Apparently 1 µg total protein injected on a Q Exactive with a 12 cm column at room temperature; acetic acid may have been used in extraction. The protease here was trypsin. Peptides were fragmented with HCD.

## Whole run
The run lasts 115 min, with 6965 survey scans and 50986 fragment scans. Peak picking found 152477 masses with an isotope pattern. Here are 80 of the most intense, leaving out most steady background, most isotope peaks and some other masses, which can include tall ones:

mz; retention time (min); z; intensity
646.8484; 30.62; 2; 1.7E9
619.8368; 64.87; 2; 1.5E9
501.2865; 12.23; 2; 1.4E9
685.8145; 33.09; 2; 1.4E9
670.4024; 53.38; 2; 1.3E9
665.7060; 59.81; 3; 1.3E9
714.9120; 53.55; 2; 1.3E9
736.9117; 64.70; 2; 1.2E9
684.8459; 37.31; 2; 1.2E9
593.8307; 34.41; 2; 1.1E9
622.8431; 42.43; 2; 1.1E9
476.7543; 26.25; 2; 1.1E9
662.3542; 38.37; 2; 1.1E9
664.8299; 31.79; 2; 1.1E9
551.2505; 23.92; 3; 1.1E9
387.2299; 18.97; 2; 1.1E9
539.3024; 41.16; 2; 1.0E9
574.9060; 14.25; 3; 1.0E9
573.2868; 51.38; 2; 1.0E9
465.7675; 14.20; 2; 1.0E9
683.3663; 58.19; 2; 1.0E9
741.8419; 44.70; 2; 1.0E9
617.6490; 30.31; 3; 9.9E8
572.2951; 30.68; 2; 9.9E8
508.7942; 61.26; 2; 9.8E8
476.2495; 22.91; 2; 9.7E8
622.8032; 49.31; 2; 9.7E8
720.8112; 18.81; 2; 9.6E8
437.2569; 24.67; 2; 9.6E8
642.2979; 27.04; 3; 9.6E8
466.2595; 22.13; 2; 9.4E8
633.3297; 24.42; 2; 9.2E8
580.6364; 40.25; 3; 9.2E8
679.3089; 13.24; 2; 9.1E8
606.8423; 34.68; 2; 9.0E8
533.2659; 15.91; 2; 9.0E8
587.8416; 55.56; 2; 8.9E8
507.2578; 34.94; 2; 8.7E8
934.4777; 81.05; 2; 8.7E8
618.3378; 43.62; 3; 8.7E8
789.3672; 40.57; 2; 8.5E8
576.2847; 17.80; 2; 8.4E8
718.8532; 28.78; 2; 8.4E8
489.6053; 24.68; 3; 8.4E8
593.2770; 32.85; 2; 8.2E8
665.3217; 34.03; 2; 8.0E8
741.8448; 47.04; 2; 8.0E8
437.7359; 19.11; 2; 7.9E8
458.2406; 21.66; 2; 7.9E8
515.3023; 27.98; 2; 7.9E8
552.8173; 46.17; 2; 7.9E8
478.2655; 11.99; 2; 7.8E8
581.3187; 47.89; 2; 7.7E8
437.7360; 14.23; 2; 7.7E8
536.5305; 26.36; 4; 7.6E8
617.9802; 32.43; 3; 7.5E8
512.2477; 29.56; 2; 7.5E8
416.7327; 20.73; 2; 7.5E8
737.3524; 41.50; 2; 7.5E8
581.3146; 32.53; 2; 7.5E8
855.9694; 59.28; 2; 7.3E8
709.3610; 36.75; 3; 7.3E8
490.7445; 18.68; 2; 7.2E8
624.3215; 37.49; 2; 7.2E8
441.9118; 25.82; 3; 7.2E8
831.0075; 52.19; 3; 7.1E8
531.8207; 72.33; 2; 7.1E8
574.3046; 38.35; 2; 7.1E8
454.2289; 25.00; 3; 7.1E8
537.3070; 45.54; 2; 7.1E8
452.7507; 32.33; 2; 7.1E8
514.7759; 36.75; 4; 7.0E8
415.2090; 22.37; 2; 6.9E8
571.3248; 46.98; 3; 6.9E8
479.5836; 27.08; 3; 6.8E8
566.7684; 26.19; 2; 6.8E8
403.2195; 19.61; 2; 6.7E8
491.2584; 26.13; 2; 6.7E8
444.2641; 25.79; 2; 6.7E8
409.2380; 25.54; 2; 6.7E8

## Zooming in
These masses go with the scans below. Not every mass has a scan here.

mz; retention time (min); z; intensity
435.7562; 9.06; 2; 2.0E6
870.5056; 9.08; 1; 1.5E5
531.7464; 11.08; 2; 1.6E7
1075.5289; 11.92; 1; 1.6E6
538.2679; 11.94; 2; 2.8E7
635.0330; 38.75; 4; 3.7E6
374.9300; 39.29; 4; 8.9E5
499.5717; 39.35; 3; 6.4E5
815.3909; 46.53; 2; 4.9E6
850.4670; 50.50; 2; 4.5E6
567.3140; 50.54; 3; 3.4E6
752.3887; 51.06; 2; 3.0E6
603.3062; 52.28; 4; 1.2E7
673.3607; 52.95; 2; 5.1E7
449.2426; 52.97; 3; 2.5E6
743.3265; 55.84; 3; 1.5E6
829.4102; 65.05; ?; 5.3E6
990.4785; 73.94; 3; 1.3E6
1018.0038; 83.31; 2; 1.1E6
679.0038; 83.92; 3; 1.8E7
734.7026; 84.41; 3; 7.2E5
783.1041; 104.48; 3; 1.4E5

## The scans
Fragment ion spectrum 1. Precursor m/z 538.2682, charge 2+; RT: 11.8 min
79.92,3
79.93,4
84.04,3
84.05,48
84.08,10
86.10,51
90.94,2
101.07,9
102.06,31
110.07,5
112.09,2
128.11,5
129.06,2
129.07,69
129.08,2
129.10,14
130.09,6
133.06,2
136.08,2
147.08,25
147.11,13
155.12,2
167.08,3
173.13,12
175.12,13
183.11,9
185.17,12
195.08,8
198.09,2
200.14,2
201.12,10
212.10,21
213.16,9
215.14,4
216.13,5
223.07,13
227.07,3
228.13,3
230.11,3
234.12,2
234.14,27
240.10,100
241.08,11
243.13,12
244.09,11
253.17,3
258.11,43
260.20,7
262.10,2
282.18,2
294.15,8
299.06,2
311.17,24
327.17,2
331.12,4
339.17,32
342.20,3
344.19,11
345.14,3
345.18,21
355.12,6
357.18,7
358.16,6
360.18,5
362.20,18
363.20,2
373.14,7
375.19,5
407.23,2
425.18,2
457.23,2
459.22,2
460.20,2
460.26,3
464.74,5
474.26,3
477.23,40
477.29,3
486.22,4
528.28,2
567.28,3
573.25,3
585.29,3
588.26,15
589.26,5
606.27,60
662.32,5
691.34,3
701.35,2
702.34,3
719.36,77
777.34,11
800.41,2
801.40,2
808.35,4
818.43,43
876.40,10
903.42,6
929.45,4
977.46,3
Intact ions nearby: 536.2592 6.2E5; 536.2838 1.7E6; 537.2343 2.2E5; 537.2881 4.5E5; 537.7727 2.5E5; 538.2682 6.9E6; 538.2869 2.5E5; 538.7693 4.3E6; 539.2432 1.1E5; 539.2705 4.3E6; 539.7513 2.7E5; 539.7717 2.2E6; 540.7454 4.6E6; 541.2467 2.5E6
Peak labels: b2-H2O (240.10), y6 (719.36), y5 (606.27), immonium L/I (86.10), immonium E-H2O (84.05), y7 (818.43), b2 (258.11), y4 (477.23), b3-H2O (339.17), a1 (102.06), y2 (234.14), y3-NH3 (345.18), y3 (362.20), y5-H2O (588.26), y1-H2O (129.10), y1 (147.11), int. LE (243.13), int. VL-CO (185.17), y3-H2O (344.19), b2-NH3 (241.08), int. DQ (244.09), immonium K-NH3 (84.08), int. VL (213.16), immonium Q (101.07), int. EDQ (373.14), b3 (357.18), int. LED (358.16), int. EDQ-H2O (355.12), y1-NH3 (130.09), y8-H2O^2 (464.74), y2-H2O (216.13), y6^2 (360.18), int. LE-CO (215.14), int. DQS (331.12), y8-NH3 (929.45), int. LEDQ (486.22), a2 (230.11), int. VLE (342.20), int. QV (228.13), y4-H2O (459.22), y7-NH3 (801.40), y4-NH3 (460.20), int. VLED (457.23), y7-H2O (800.41), y6-H2O (701.35), int. QV-CO (200.14)
Ranking:
* EQVLEDQSK (prob. 99%)

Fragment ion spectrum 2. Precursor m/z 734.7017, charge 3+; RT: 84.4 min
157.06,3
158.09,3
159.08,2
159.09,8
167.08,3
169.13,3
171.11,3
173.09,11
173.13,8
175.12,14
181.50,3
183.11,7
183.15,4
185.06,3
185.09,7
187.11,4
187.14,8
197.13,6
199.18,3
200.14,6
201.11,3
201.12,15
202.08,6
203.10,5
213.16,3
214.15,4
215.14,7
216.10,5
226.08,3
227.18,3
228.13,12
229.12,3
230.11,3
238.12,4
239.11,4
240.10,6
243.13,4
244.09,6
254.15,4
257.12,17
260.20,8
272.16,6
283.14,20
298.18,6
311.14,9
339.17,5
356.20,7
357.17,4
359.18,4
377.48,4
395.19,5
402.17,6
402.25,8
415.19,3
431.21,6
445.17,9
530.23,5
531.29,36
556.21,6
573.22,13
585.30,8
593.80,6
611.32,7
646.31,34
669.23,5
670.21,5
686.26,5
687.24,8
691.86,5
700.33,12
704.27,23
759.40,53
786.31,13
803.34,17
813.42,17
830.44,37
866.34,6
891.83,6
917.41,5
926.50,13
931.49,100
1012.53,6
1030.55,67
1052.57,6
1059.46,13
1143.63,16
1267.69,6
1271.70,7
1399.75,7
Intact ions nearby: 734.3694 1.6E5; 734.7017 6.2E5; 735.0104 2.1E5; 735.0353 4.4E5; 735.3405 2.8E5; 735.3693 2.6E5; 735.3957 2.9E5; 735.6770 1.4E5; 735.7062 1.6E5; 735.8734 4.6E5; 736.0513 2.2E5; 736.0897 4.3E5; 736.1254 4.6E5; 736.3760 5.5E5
Peak labels: y8 (931.49), y9 (1030.55), y6 (759.40), y7 (830.44), y4 (531.29), y5 (646.31), b6 (704.27), int. QQ (257.12), b7 (803.34), y7-NH3 (813.42), y10 (1143.63), int. VT (201.12), y1 (175.12), b7-NH3 (786.31), b9 (1059.46), b5 (573.22), int. VQ (228.13), int. TA (173.09), b4 (445.17), y3 (402.25), b6-NH3 (687.24), int. VT-CO (173.13), y12 (1399.75), int. VT-H2O (183.11), int. VQQ (356.20), y11 (1271.70), int. NE (244.09), b5-NH3 (556.21), int. VTA (272.16), int. VQ-CO (200.14), b2 (202.08), b6-H2O (686.26), int. NE-CO (216.10), y12-NH3^2 (691.86), int. VTA-H2O (254.15), int. QMV (359.18), int. NE-H2O (226.08), int. LD (229.12), int. IV (213.16), b2-NH3 (185.06), y1-NH3 (158.09)
Ranking:
* NSNEQMVQQIVTALDENIR (prob. 99%)

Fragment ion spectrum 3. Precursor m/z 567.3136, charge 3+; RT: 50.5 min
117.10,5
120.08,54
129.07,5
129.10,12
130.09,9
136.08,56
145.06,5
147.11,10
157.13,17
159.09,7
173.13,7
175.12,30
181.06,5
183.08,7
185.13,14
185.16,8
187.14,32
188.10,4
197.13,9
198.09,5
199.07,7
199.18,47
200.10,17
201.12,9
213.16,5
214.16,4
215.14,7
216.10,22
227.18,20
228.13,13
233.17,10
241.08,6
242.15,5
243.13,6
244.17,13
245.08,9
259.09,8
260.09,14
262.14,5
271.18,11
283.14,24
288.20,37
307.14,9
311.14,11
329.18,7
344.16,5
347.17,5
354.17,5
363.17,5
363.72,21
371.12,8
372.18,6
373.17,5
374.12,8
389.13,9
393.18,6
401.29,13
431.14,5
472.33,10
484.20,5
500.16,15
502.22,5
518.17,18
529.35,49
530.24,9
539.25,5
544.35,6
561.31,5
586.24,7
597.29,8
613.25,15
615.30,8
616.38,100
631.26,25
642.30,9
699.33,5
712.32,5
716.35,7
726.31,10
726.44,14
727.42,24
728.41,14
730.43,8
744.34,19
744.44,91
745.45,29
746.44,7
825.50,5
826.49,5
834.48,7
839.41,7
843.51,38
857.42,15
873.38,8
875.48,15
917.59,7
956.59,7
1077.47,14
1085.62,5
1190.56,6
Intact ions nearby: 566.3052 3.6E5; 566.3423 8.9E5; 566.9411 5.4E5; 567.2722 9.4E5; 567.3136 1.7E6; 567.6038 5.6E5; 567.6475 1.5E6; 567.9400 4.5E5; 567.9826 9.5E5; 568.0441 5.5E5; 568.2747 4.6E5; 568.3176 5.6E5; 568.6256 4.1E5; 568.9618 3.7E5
Peak labels: y6 (616.38), y7 (744.44), y5 (529.35), a2 (199.18), y8 (843.51), y2 (288.20), y1 (175.12), int. QS (216.10), y7-H2O^2 (363.72), b2 (227.18), b7 (744.34), int. AI-CO (157.13), b8 (857.42), int. AI (185.13), int. SGD (260.09), y3 (401.29), int. VQ (228.13), y2-NH3 (271.18), y4 (472.33), int. DE (245.08), int. LS (201.12), int. SGDE (389.13), int. DEE (374.12), int. EE (259.09), b6-H2O (597.29), b6 (615.30), int. IV-CO (185.16), int. LS-CO (173.13), int. EI-CO (215.14), y9 (956.59), a7 (716.35), b8-H2O (839.41), int. SGAI (329.18), int. EEI (372.18), int. EI (243.13), int. EE-H2O (241.08), int. SG (145.06), y8-NH3 (826.49), int. LSGD (373.17), int. GDEE (431.14), int. EEI-H2O (354.17), y8-H2O (825.50), int. GA (129.07), int. IV (213.16), p-H2O^3 (561.31), int. QS-H2O (198.09), int. QSGA (344.16), int. GAI (242.15), int. QS-CO (188.10)
Ranking:
* LLSGDEEIVQSGAIIR (prob. 99%)

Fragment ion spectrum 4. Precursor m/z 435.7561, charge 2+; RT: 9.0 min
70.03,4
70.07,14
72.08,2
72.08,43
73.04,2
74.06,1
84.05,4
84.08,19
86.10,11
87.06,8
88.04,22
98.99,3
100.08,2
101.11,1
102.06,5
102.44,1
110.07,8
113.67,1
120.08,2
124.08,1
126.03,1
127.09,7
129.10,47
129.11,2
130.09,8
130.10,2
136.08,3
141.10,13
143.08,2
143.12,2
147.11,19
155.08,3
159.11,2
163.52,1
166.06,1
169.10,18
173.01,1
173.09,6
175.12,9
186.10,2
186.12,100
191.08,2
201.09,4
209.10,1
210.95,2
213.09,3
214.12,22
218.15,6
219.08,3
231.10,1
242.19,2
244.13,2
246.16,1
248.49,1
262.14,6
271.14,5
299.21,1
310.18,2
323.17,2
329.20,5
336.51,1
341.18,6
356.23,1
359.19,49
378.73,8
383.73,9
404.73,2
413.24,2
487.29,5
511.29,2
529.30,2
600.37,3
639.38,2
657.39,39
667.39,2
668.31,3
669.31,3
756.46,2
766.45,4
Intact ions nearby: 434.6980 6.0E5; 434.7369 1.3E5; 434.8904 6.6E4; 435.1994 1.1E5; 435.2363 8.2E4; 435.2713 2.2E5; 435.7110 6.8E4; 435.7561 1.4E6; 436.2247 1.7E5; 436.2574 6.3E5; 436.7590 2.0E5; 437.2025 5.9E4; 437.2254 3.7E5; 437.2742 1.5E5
Peak labels: a2 (186.12), y3 (359.19), y1-H2O (129.10), immonium V (72.08), y6 (657.39), immonium D (88.04), b2 (214.12), immonium K-NH3 (84.08), y1 (147.11), immonium P (70.07), immonium L/I (86.10), y1-NH3 (130.09), a1 (87.06), y7^2 (378.73), y2 (262.14), y3-H2O (341.18), b3 (271.14), y4 (487.29), y6^2 (329.20), int. PD (213.09), y5 (600.37), int. LK (242.19), y6-H2O (639.38), y7 (756.46), y2-H2O (244.13), int. GLK (299.21), immonium K (101.11)
Ranking:
* NVGLKPDK (prob. 99%)

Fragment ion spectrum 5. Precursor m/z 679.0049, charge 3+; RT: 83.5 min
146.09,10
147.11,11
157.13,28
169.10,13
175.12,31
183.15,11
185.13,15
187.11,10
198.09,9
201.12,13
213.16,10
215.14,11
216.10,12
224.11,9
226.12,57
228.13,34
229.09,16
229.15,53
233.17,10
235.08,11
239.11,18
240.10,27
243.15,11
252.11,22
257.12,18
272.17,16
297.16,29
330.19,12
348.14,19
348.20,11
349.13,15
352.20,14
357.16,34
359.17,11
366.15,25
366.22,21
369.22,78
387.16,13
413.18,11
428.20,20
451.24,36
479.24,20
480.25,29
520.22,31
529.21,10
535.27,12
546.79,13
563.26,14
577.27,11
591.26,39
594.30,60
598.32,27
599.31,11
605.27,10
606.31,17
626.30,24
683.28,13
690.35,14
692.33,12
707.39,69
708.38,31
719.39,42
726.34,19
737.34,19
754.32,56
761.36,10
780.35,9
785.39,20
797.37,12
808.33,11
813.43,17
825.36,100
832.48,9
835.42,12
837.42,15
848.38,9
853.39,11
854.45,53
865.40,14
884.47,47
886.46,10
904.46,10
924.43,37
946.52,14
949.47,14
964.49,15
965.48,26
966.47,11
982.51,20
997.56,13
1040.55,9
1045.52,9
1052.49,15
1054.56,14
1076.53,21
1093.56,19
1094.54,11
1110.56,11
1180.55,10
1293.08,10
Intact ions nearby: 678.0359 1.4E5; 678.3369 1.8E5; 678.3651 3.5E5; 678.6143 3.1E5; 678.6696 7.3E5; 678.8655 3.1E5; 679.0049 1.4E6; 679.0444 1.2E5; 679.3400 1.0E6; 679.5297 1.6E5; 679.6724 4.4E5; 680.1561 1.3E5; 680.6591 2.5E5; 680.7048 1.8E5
Peak labels: b7 (825.36), y6 (707.39), y5 (594.30), b6 (754.32), y7 (854.45), y2 (229.15), b5 (591.26), b8 (924.43), int. PQM (357.16), int. PQMY (520.22), b3 (297.16), y4 (480.25), y8-NH3 (965.48), int. NNH (366.15), y3 (366.22), y8 (982.51), int. LNNH (479.24), b4 (428.20), b9 (1052.49), y7-NH3 (837.42), a5 (563.26), y6-NH3 (690.35), int. PQMYY (683.28), b2 (169.10), a7 (797.37), y5-NH3 (577.27), y9 (1110.56), b7-NH3 (808.33), y3-H2O (348.20), b10 (1180.55), int. MYYA (529.21)
Ranking:
* APQMYYAVQQFLNNHPL selected as M+1 (prob. 90%)

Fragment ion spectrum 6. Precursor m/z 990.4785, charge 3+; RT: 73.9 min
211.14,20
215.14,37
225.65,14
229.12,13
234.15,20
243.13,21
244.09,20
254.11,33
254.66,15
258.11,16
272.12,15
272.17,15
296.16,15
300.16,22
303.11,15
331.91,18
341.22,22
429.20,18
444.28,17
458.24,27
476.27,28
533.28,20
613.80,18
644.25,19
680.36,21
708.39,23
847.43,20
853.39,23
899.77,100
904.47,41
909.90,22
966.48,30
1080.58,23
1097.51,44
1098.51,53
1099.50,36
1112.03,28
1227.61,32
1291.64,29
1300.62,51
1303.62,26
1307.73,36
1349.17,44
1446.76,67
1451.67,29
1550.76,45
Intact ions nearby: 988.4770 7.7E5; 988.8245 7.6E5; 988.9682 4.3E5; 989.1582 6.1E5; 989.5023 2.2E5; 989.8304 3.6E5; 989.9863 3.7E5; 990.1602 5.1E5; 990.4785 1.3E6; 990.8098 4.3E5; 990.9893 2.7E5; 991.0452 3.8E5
Peak labels: y24^3 (899.77), y23^2 (1300.62), y24^2 (1349.17), b3-H2O (254.11), y11 (1227.61), y23-H2O^2 (1291.64), y4 (476.27), y16^2 (909.90), b7 (680.36), y2 (234.15), int. PPT (296.16), b3 (272.12)
Ranking:
* SPSPPTITLQQDEMSESADHLLDELSK selected as M+1 (prob. 90%)

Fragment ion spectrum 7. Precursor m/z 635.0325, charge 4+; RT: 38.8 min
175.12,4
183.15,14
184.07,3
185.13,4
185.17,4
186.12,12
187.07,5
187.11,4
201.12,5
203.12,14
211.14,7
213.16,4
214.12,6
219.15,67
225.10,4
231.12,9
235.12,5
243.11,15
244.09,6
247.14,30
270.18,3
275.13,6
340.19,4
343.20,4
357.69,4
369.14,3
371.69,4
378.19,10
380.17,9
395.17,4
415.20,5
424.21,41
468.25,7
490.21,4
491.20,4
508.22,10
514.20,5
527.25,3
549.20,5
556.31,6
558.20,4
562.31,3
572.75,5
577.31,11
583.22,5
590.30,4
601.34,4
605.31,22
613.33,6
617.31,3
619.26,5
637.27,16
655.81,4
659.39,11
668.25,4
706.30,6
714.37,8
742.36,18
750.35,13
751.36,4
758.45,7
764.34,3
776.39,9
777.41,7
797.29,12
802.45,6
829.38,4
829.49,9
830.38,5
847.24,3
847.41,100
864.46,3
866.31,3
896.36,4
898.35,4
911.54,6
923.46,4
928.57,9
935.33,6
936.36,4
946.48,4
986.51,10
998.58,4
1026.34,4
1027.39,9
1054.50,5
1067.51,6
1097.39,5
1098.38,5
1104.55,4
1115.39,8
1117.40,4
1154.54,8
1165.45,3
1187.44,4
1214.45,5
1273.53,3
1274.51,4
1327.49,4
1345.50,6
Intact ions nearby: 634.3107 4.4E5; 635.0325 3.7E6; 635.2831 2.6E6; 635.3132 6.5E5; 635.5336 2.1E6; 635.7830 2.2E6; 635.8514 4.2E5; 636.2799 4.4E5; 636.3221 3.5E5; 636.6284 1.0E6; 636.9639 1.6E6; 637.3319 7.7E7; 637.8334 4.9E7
Peak labels: y7 (847.41), a2 (219.15), y7^2 (424.21), b2 (247.14), int. PLEQH (605.31), int. PLEQHH (742.36), y5 (637.27), y2 (243.11), int. PL-CO (183.15), int. VM-CO (203.12), y6 (750.35), int. PHGTD (508.22), b3 (378.19), int. VM (231.12), y3 (380.17), int. PL (211.14), int. PLEQ (468.25), int. HH (275.13), b10^2 (572.75), y7-NH3 (830.38), y7-H2O^2 (415.20), y5-H2O (619.26), int. PH (235.12), y4-H2O (490.21), y8 (946.48), int. EQH (395.17), y2-H2O (225.10), int. PLE (340.19), int. PHGTDC[+57.0215] (668.25), y10 (1104.55), y4-NH3 (491.20), b11 (1273.53), y20^3 (764.34)
Ranking:
* FVMVPHGTDC[+57.0215]EC[+57.0215]SAVPLEQHHS (prob. 99%)
Probable second peptide in the scan: NVMFYGPPGTGK (2+), giving b2 (214.12), y6 (556.31), y7 (613.33), y8 (776.39), y9 (923.46), y10 (1054.50)

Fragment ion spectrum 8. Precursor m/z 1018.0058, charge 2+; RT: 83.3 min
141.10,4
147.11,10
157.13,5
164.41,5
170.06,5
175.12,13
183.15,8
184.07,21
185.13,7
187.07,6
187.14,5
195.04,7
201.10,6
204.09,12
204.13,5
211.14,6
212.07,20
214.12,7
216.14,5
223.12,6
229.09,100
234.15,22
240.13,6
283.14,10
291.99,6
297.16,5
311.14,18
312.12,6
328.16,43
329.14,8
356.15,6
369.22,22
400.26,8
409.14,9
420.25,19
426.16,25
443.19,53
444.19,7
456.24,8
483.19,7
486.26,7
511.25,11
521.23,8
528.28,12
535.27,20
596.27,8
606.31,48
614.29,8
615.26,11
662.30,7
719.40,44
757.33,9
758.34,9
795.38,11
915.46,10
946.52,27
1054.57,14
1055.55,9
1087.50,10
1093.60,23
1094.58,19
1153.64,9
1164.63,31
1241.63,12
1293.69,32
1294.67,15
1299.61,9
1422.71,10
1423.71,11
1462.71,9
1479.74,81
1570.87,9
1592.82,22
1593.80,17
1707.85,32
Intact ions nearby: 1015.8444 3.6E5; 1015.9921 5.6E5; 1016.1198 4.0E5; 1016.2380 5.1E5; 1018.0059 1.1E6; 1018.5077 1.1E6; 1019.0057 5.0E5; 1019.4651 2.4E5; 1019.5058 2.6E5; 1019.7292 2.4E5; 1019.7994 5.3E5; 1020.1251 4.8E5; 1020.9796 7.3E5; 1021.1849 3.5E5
Peak labels: b2 (229.09), y14 (1479.74), b4 (443.19), y6 (606.31), y7 (719.40), b3 (328.16), y16 (1707.85), y11 (1164.63), y9 (946.52), b4-NH3 (426.16), y10 (1093.60), y2 (234.15), y15 (1592.82), b2-NH3 (212.07), y5 (535.27), y4 (420.25), b3-NH3 (311.14), y13 isotope (1423.71), y13 (1422.71), y1 (147.11), y14-NH3 (1462.71), int. NVD (329.14), b6-NH3 (596.27), int. NV (214.12), int. LA (185.13), int. GE (187.07), a2 (201.10), y2-H2O (216.14), int. LA-CO (157.13)
Ranking:
* NNVDLGEEAFNILADSVSK (prob. 99%)

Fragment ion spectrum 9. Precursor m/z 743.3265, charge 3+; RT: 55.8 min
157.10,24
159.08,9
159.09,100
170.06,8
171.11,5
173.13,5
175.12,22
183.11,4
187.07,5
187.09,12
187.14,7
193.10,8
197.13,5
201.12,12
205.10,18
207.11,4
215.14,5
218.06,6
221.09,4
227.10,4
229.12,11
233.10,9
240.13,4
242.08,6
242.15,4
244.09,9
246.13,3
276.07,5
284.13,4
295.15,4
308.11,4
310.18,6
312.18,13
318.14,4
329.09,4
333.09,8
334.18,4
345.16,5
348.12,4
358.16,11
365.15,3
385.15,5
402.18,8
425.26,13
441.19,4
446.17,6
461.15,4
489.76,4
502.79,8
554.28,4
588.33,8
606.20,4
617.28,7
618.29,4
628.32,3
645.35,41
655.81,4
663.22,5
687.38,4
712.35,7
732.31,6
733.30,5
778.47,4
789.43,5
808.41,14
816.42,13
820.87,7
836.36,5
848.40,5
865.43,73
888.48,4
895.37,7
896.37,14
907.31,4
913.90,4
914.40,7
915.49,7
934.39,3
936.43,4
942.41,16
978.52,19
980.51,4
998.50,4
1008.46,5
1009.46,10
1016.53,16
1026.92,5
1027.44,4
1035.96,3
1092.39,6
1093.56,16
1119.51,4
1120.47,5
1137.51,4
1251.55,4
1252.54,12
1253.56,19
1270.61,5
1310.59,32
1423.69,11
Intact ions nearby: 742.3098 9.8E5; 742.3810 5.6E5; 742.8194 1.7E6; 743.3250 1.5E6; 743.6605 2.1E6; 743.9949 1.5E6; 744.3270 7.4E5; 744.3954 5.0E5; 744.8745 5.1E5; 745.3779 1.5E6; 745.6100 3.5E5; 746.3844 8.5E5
Peak labels: immonium W (159.09), y7 (865.43), y5 (645.35), y11 (1310.59), y1 (175.12), y8 (978.52), y10 (1253.56), y17^2 (942.41), y9 (1093.56), y6 (808.41), y2 (312.18), y3 (425.26), int. DI-CO (201.12), y12 (1423.69), int. DI (229.12), int. GGE (244.09), b2 (159.08), int. GC[+57.0215]D (333.09), y4 (588.33), int. GY-CO (193.10), b4 (402.18), y12^2 (712.35), y14^2 (820.87), y16^2 isotope (914.40), int. GC[+57.0215] (218.06), int. LGC[+57.0215]D (446.17), int. GE (187.07), b3 (345.16), int. LG (171.11), y18-NH3^2 (1026.92), y7-NH3 (848.40), int. C[+57.0215]D (276.07), y8^2 (489.76), b19^2 (1027.44), y10-H2O^2 (618.29), int. IGY (334.18), b5-H2O (441.19), y16^2 (913.90), y11^2 (655.81), int. GY (221.09), y2-NH3 (295.15), y5-NH3 (628.32)
Ranking:
* SAWGGEGC[+57.0215]LGC[+57.0215]DIGYGYLHR (prob. 99%)

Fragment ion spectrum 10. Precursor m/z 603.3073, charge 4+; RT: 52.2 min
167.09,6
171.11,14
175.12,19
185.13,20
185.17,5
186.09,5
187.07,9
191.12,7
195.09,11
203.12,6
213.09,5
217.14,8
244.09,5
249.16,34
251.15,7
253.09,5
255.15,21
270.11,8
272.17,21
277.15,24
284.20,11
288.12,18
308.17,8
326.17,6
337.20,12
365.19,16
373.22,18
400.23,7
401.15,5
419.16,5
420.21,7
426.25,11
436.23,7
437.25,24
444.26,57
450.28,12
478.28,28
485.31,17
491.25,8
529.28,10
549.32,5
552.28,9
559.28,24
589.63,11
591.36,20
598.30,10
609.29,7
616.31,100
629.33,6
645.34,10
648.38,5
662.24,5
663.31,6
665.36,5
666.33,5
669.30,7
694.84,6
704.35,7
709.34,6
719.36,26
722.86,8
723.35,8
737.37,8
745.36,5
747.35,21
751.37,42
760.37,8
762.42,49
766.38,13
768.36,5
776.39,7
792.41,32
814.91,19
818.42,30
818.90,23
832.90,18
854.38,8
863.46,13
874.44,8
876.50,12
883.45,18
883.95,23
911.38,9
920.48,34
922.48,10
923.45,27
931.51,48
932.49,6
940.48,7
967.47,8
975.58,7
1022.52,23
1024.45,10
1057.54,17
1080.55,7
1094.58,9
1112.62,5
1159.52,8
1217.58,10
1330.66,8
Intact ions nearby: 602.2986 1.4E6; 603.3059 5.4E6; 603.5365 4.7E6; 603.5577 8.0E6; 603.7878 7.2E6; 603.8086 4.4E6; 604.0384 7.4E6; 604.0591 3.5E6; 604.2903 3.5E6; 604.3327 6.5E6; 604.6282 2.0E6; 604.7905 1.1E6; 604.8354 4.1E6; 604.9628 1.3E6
Peak labels: y6 (762.42), y8 (920.48), y3 (437.25), y15^2 isotope (883.95), y1 (175.12), y14^2 (814.91), y15^2 (883.45), int. GET (288.12), y9 (1057.54), b2 (171.11), y20^3 (766.38), y7 (863.46), y10 (1217.58), b6 (645.34), y9^2 (529.28), y4 (552.28), y15-H2O^2 (874.44), y11 (1330.66), int. IHG (308.17), b9 (967.47), int. GET-H2O (270.11), b10 (1080.55), y18^3 (704.35), y10^2 (609.29), int. IHGQ (436.23), b8^2 (420.21), int. PLD (326.17), y5 (665.36), int. GETM (419.16)
Ranking:
* LGETMIHGQIIC[+57.0215]HGTPLDYVR (prob. 99%)

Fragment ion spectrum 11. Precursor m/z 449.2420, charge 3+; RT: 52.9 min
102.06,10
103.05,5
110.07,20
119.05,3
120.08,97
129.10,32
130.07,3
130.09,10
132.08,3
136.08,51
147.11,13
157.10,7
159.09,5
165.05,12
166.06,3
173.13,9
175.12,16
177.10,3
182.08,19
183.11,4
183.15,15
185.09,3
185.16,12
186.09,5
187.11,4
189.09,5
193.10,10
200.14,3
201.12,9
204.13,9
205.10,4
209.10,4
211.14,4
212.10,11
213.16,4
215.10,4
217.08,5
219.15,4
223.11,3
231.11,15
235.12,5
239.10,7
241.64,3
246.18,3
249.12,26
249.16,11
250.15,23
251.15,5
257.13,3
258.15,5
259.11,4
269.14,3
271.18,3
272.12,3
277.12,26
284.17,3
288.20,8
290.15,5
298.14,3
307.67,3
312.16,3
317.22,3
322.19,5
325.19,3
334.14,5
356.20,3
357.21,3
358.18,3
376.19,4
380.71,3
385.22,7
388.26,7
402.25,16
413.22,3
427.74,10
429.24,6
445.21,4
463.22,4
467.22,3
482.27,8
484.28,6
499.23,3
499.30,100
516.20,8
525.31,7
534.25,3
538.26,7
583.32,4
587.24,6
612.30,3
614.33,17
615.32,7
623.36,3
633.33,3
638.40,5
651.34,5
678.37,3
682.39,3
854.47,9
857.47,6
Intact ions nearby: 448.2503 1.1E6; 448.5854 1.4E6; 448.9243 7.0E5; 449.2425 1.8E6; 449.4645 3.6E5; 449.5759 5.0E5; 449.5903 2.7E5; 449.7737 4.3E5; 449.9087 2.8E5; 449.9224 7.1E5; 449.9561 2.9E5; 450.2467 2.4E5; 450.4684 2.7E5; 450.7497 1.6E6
Peak labels: y4 (499.30), immonium F (120.08), int. GV-CO (129.10), a2 (249.12), b2 (277.12), y4^2 (250.15), y5 (614.33), y3 (402.25), y1 (175.12), int. PN (212.10), immonium E (102.06), int. SL-CO (173.13), int. SL (201.12), y4-NH3 (482.27), y2 (288.20), b6-H2O (615.32), int. GV (157.10), y3-NH3 (385.22), int. SLG (258.15), b4-H2O (445.21), int. VD (215.10), int. VS (187.11), b3 (376.19), int. SL-H2O (183.11), b4 (463.22), b2-H2O (259.11), y4-NH3^2 (241.64), y2-NH3 (271.18), int. PNI (325.19), int. GVD (272.12), y5^2 (307.67), int. VSLG (357.21), b3-H2O (358.18), int. VDP (312.16)
Ranking:
* FEVSLGVDPNIR (prob. 99%)
Probable second peptide in the scan: EFVLSELHAIGK (3+), giving y1 (147.11), y2 (204.13), y3 (317.22), y4 (388.26), y5 (525.31), y6 (638.40), y8 (854.47)

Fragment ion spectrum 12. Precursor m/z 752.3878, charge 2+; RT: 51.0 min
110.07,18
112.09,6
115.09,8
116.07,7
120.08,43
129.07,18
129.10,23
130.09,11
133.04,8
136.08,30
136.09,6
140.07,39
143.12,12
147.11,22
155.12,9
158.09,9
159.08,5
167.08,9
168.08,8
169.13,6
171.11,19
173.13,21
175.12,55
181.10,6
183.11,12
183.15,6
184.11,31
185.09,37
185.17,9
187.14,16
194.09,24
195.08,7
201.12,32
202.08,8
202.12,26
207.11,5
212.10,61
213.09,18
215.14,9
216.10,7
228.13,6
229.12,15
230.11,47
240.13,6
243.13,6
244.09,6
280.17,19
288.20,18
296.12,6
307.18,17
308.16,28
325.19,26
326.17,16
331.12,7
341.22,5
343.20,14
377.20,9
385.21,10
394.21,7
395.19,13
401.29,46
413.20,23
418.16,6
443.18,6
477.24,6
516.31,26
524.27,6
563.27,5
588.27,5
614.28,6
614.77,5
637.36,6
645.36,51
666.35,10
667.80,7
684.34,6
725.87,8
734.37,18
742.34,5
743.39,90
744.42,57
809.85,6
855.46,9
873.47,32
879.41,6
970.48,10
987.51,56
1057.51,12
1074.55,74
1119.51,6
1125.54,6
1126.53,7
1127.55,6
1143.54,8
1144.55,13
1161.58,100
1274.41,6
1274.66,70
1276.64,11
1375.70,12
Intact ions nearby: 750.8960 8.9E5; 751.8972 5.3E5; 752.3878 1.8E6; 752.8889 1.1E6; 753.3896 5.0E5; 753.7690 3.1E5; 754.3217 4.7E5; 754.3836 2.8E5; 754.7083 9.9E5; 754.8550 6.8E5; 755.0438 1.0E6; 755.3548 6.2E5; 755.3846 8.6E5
Peak labels: y10 (1161.58), p-H2O^2 (743.39), y9 (1074.55), y11 (1274.66), b2-H2O (212.10), y6 (744.42), y8 (987.51), y1 (175.12), y5 (645.36), b2 (230.11), y3 (401.29), int. LS (201.12), y7 (873.47), b3-H2O (325.19), y4 (516.31), a2 (202.12), b4-NH3 (413.20), int. LS-CO (173.13), y2 (288.20), b2-NH3 (213.09), b3-NH3 (326.17), int. TL-CO (187.14), int. EV (229.12), b3 (343.20), y10-NH3 (1144.55), int. LS-H2O (183.11), y12 (1375.70), y8-NH3 (970.48), int. TL (215.14), y7-H2O (855.46), y1-NH3 (158.09), int. SN (202.08), int. SNE (331.12), int. NE-CO (216.10), int. NE (244.09), b6-NH3 (614.28), immonium R-NH3 (112.09), int. SSNE (418.16), b7-H2O (742.34)
Ranking:
* QTLSSNEVEDILR (prob. 99%)

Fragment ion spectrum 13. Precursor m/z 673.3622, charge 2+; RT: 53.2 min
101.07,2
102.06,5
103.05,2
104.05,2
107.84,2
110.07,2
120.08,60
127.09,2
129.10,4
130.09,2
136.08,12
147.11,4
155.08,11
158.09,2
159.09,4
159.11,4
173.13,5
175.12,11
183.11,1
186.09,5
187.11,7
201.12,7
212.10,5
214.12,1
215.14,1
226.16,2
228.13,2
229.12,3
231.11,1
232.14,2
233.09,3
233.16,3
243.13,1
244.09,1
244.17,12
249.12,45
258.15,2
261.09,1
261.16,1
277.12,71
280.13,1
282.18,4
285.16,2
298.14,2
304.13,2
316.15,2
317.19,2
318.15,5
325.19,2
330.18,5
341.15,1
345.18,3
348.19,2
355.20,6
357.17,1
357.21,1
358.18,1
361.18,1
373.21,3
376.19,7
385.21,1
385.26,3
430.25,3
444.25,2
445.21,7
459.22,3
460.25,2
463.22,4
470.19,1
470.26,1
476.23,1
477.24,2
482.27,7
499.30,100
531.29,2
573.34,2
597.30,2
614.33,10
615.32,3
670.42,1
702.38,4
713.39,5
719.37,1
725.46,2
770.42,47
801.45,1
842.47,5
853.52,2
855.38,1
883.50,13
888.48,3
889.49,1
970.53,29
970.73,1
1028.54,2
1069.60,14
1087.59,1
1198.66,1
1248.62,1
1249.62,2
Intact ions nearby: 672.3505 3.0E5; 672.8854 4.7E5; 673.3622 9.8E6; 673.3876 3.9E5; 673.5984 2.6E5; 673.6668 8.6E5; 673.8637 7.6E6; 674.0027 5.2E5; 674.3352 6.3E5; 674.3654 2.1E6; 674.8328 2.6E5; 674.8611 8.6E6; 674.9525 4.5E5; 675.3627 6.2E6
The same neutral mass as scan 11, at another charge and at about the same time. Shared peaks include that scan's b2, b3, b4, y1, y4 and y5.
Peak labels: y4 (499.30), b2 (277.12), immonium F (120.08), y7 (770.42), a2 (249.12), y9 (970.53), y10 (1069.60), y8 (883.50), y1 (175.12), y5 (614.33), int. SL (201.12), b4-H2O (445.21), y4-NH3 (482.27), b3 (376.19), int. VS (187.11), immonium E (102.06), y6 (713.39), int. SL-CO (173.13), int. PN (212.10), b4 (463.22), int. VS-CO (159.11), int. EV (229.12), int. EVS-H2O (298.14), int. PNI (325.19), int. SLG (258.15), a3 (348.19), y1-NH3 (158.09), y5-NH3 (597.30), int. NI (228.13), int. EVS (316.15), b3-H2O (358.18), int. VSLG (357.21), int. SL-H2O (183.11)
Ranking:
* FEVSLGVDPNIR (prob. 99%)

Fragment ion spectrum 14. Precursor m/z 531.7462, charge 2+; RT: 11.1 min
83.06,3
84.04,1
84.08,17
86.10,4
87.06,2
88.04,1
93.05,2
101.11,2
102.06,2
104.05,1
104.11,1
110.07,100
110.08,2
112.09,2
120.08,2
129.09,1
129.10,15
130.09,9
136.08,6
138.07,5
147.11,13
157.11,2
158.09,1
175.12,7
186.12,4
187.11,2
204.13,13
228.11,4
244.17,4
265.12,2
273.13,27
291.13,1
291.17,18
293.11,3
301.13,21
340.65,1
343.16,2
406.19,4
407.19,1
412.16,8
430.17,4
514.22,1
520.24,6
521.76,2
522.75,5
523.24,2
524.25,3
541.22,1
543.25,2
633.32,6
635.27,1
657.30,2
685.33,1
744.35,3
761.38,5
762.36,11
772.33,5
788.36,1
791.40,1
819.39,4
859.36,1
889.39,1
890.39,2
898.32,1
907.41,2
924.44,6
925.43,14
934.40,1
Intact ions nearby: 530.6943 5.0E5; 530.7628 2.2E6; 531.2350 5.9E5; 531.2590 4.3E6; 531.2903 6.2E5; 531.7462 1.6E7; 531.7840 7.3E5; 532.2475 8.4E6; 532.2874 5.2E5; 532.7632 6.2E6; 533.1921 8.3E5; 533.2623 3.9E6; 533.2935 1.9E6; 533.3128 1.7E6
Peak labels: immonium H (110.07), a2 (273.13), b2 (301.13), y3 (291.17), immonium K-NH3 (84.08), y1-H2O (129.10), y8 (925.43), y1 (147.11), y2 (204.13), y7 (762.36), y1-NH3 (130.09), b3-H2O (412.16), immonium Y (136.08), y6 (633.32), y5 (520.24), p-H2O^2 (522.75), b6 (772.33), immonium L/I (86.10), y4 (406.19), b3 (430.17), y2-H2O (186.12), y7-H2O (744.35), int. YE (293.11), b5 (657.30), b4 (543.25), p-NH3^2 (523.24), immonium E (102.06), int. LND (343.16), y2-NH3 (187.11), immonium N (87.06), int. YE-CO (265.12), y8-H2O (907.41), immonium K (101.11), immonium E-H2O (84.04), b7 (859.36), immonium D (88.04)
Ranking:
* HYELNDSGK (prob. 99%)

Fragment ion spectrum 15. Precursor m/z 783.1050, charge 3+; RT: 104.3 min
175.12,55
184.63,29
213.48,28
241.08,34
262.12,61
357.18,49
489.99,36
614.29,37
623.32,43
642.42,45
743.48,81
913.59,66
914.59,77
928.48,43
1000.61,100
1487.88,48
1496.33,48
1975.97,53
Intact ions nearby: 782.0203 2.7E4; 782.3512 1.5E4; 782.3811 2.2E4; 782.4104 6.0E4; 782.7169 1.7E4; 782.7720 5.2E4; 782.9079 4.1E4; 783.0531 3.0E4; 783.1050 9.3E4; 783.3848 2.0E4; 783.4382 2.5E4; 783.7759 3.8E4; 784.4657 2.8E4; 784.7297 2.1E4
Peak labels: y10 (1000.61), y7 (743.48), y9 isotope (914.59), y9 (913.59), b2 (262.12), y1 (175.12), y6 (642.42), b9-NH3 (928.48), b6-H2O (614.29)
Ranking:
* NFSPSVILSC[+57.0215]AGLSGITALLGIR selected as M+1 (prob. 90%)

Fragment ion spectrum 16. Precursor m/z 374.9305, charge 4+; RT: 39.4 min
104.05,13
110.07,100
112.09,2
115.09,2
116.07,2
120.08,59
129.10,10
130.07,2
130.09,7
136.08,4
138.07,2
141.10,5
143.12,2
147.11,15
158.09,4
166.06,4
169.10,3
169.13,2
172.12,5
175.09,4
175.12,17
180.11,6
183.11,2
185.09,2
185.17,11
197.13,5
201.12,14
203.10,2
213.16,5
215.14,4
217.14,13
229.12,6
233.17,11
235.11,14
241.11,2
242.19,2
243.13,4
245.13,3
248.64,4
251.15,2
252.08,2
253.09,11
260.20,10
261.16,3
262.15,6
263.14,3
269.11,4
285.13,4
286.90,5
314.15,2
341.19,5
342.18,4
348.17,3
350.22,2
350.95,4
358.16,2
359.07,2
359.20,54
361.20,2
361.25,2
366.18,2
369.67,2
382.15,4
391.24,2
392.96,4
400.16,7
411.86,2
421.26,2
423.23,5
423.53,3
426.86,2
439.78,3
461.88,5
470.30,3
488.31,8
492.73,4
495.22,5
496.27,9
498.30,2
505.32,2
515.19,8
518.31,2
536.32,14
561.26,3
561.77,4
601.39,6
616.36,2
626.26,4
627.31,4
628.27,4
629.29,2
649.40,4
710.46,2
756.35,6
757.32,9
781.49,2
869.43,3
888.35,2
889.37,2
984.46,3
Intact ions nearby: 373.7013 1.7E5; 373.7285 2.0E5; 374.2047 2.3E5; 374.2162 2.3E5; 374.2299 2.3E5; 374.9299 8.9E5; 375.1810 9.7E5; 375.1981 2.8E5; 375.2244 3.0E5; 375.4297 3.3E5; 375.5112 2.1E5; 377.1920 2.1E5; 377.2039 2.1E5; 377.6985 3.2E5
Peak labels: immonium H (110.07), immonium F (120.08), y3 (359.20), y1 (175.12), a2 (201.12), immonium M (104.05), int. HD (253.09), y4 (496.27), int. DFHD (515.19), int. DFH (400.16), b2 (229.12), y2 (262.15), y6 (756.35), y3^2 (180.11), y11^3 (461.88), y3-H2O (341.19), int. HDIE (495.22), y5 (627.31), int. IE (243.13), int. IE-CO (215.14), y3-NH3 (342.18), int. FH (285.13), int. MH (269.11), b5 (628.27), y8^2 (492.73), y4^2 (248.64), y1-NH3 (158.09), y9^2 isotope (561.77), y10^3 (423.53), y8 (984.46), y9^2 (561.26), y7 (869.43), y6-H2O^2 (369.67), y5^2 (314.15), int. PS (185.09), immonium R-NH3 (112.09), int. DIE (358.16), int. MH-CO (241.11), int. HDI (366.18)
Ranking:
* IDFHDIEMHPSR (prob. 99%)

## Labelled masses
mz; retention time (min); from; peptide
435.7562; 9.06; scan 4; NVGLKPDK
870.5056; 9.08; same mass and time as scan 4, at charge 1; NVGLKPDK
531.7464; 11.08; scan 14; HYELNDSGK
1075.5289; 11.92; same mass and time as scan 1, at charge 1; EQVLEDQSK
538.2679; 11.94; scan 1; EQVLEDQSK
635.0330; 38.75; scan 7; FVMVPHGTDC[+57.0215]EC[+57.0215]SAVPLEQHHS
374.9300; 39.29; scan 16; IDFHDIEMHPSR
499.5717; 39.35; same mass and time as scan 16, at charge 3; IDFHDIEMHPSR
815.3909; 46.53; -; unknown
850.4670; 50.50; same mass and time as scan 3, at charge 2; LLSGDEEIVQSGAIIR
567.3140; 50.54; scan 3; LLSGDEEIVQSGAIIR
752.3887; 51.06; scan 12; QTLSSNEVEDILR
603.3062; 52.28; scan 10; LGETMIHGQIIC[+57.0215]HGTPLDYVR
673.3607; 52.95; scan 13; FEVSLGVDPNIR
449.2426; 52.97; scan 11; FEVSLGVDPNIR
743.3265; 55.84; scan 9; SAWGGEGC[+57.0215]LGC[+57.0215]DIGYGYLHR
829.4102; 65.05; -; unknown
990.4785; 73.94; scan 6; SPSPPTITLQQDEMSESADHLLDELSK selected as M+1
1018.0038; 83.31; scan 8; NNVDLGEEAFNILADSVSK
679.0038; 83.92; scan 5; APQMYYAVQQFLNNHPL selected as M+1
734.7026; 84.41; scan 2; NSNEQMVQQIVTALDENIR
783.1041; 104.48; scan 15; NFSPSVILSC[+57.0215]AGLSGITALLGIR selected as M+1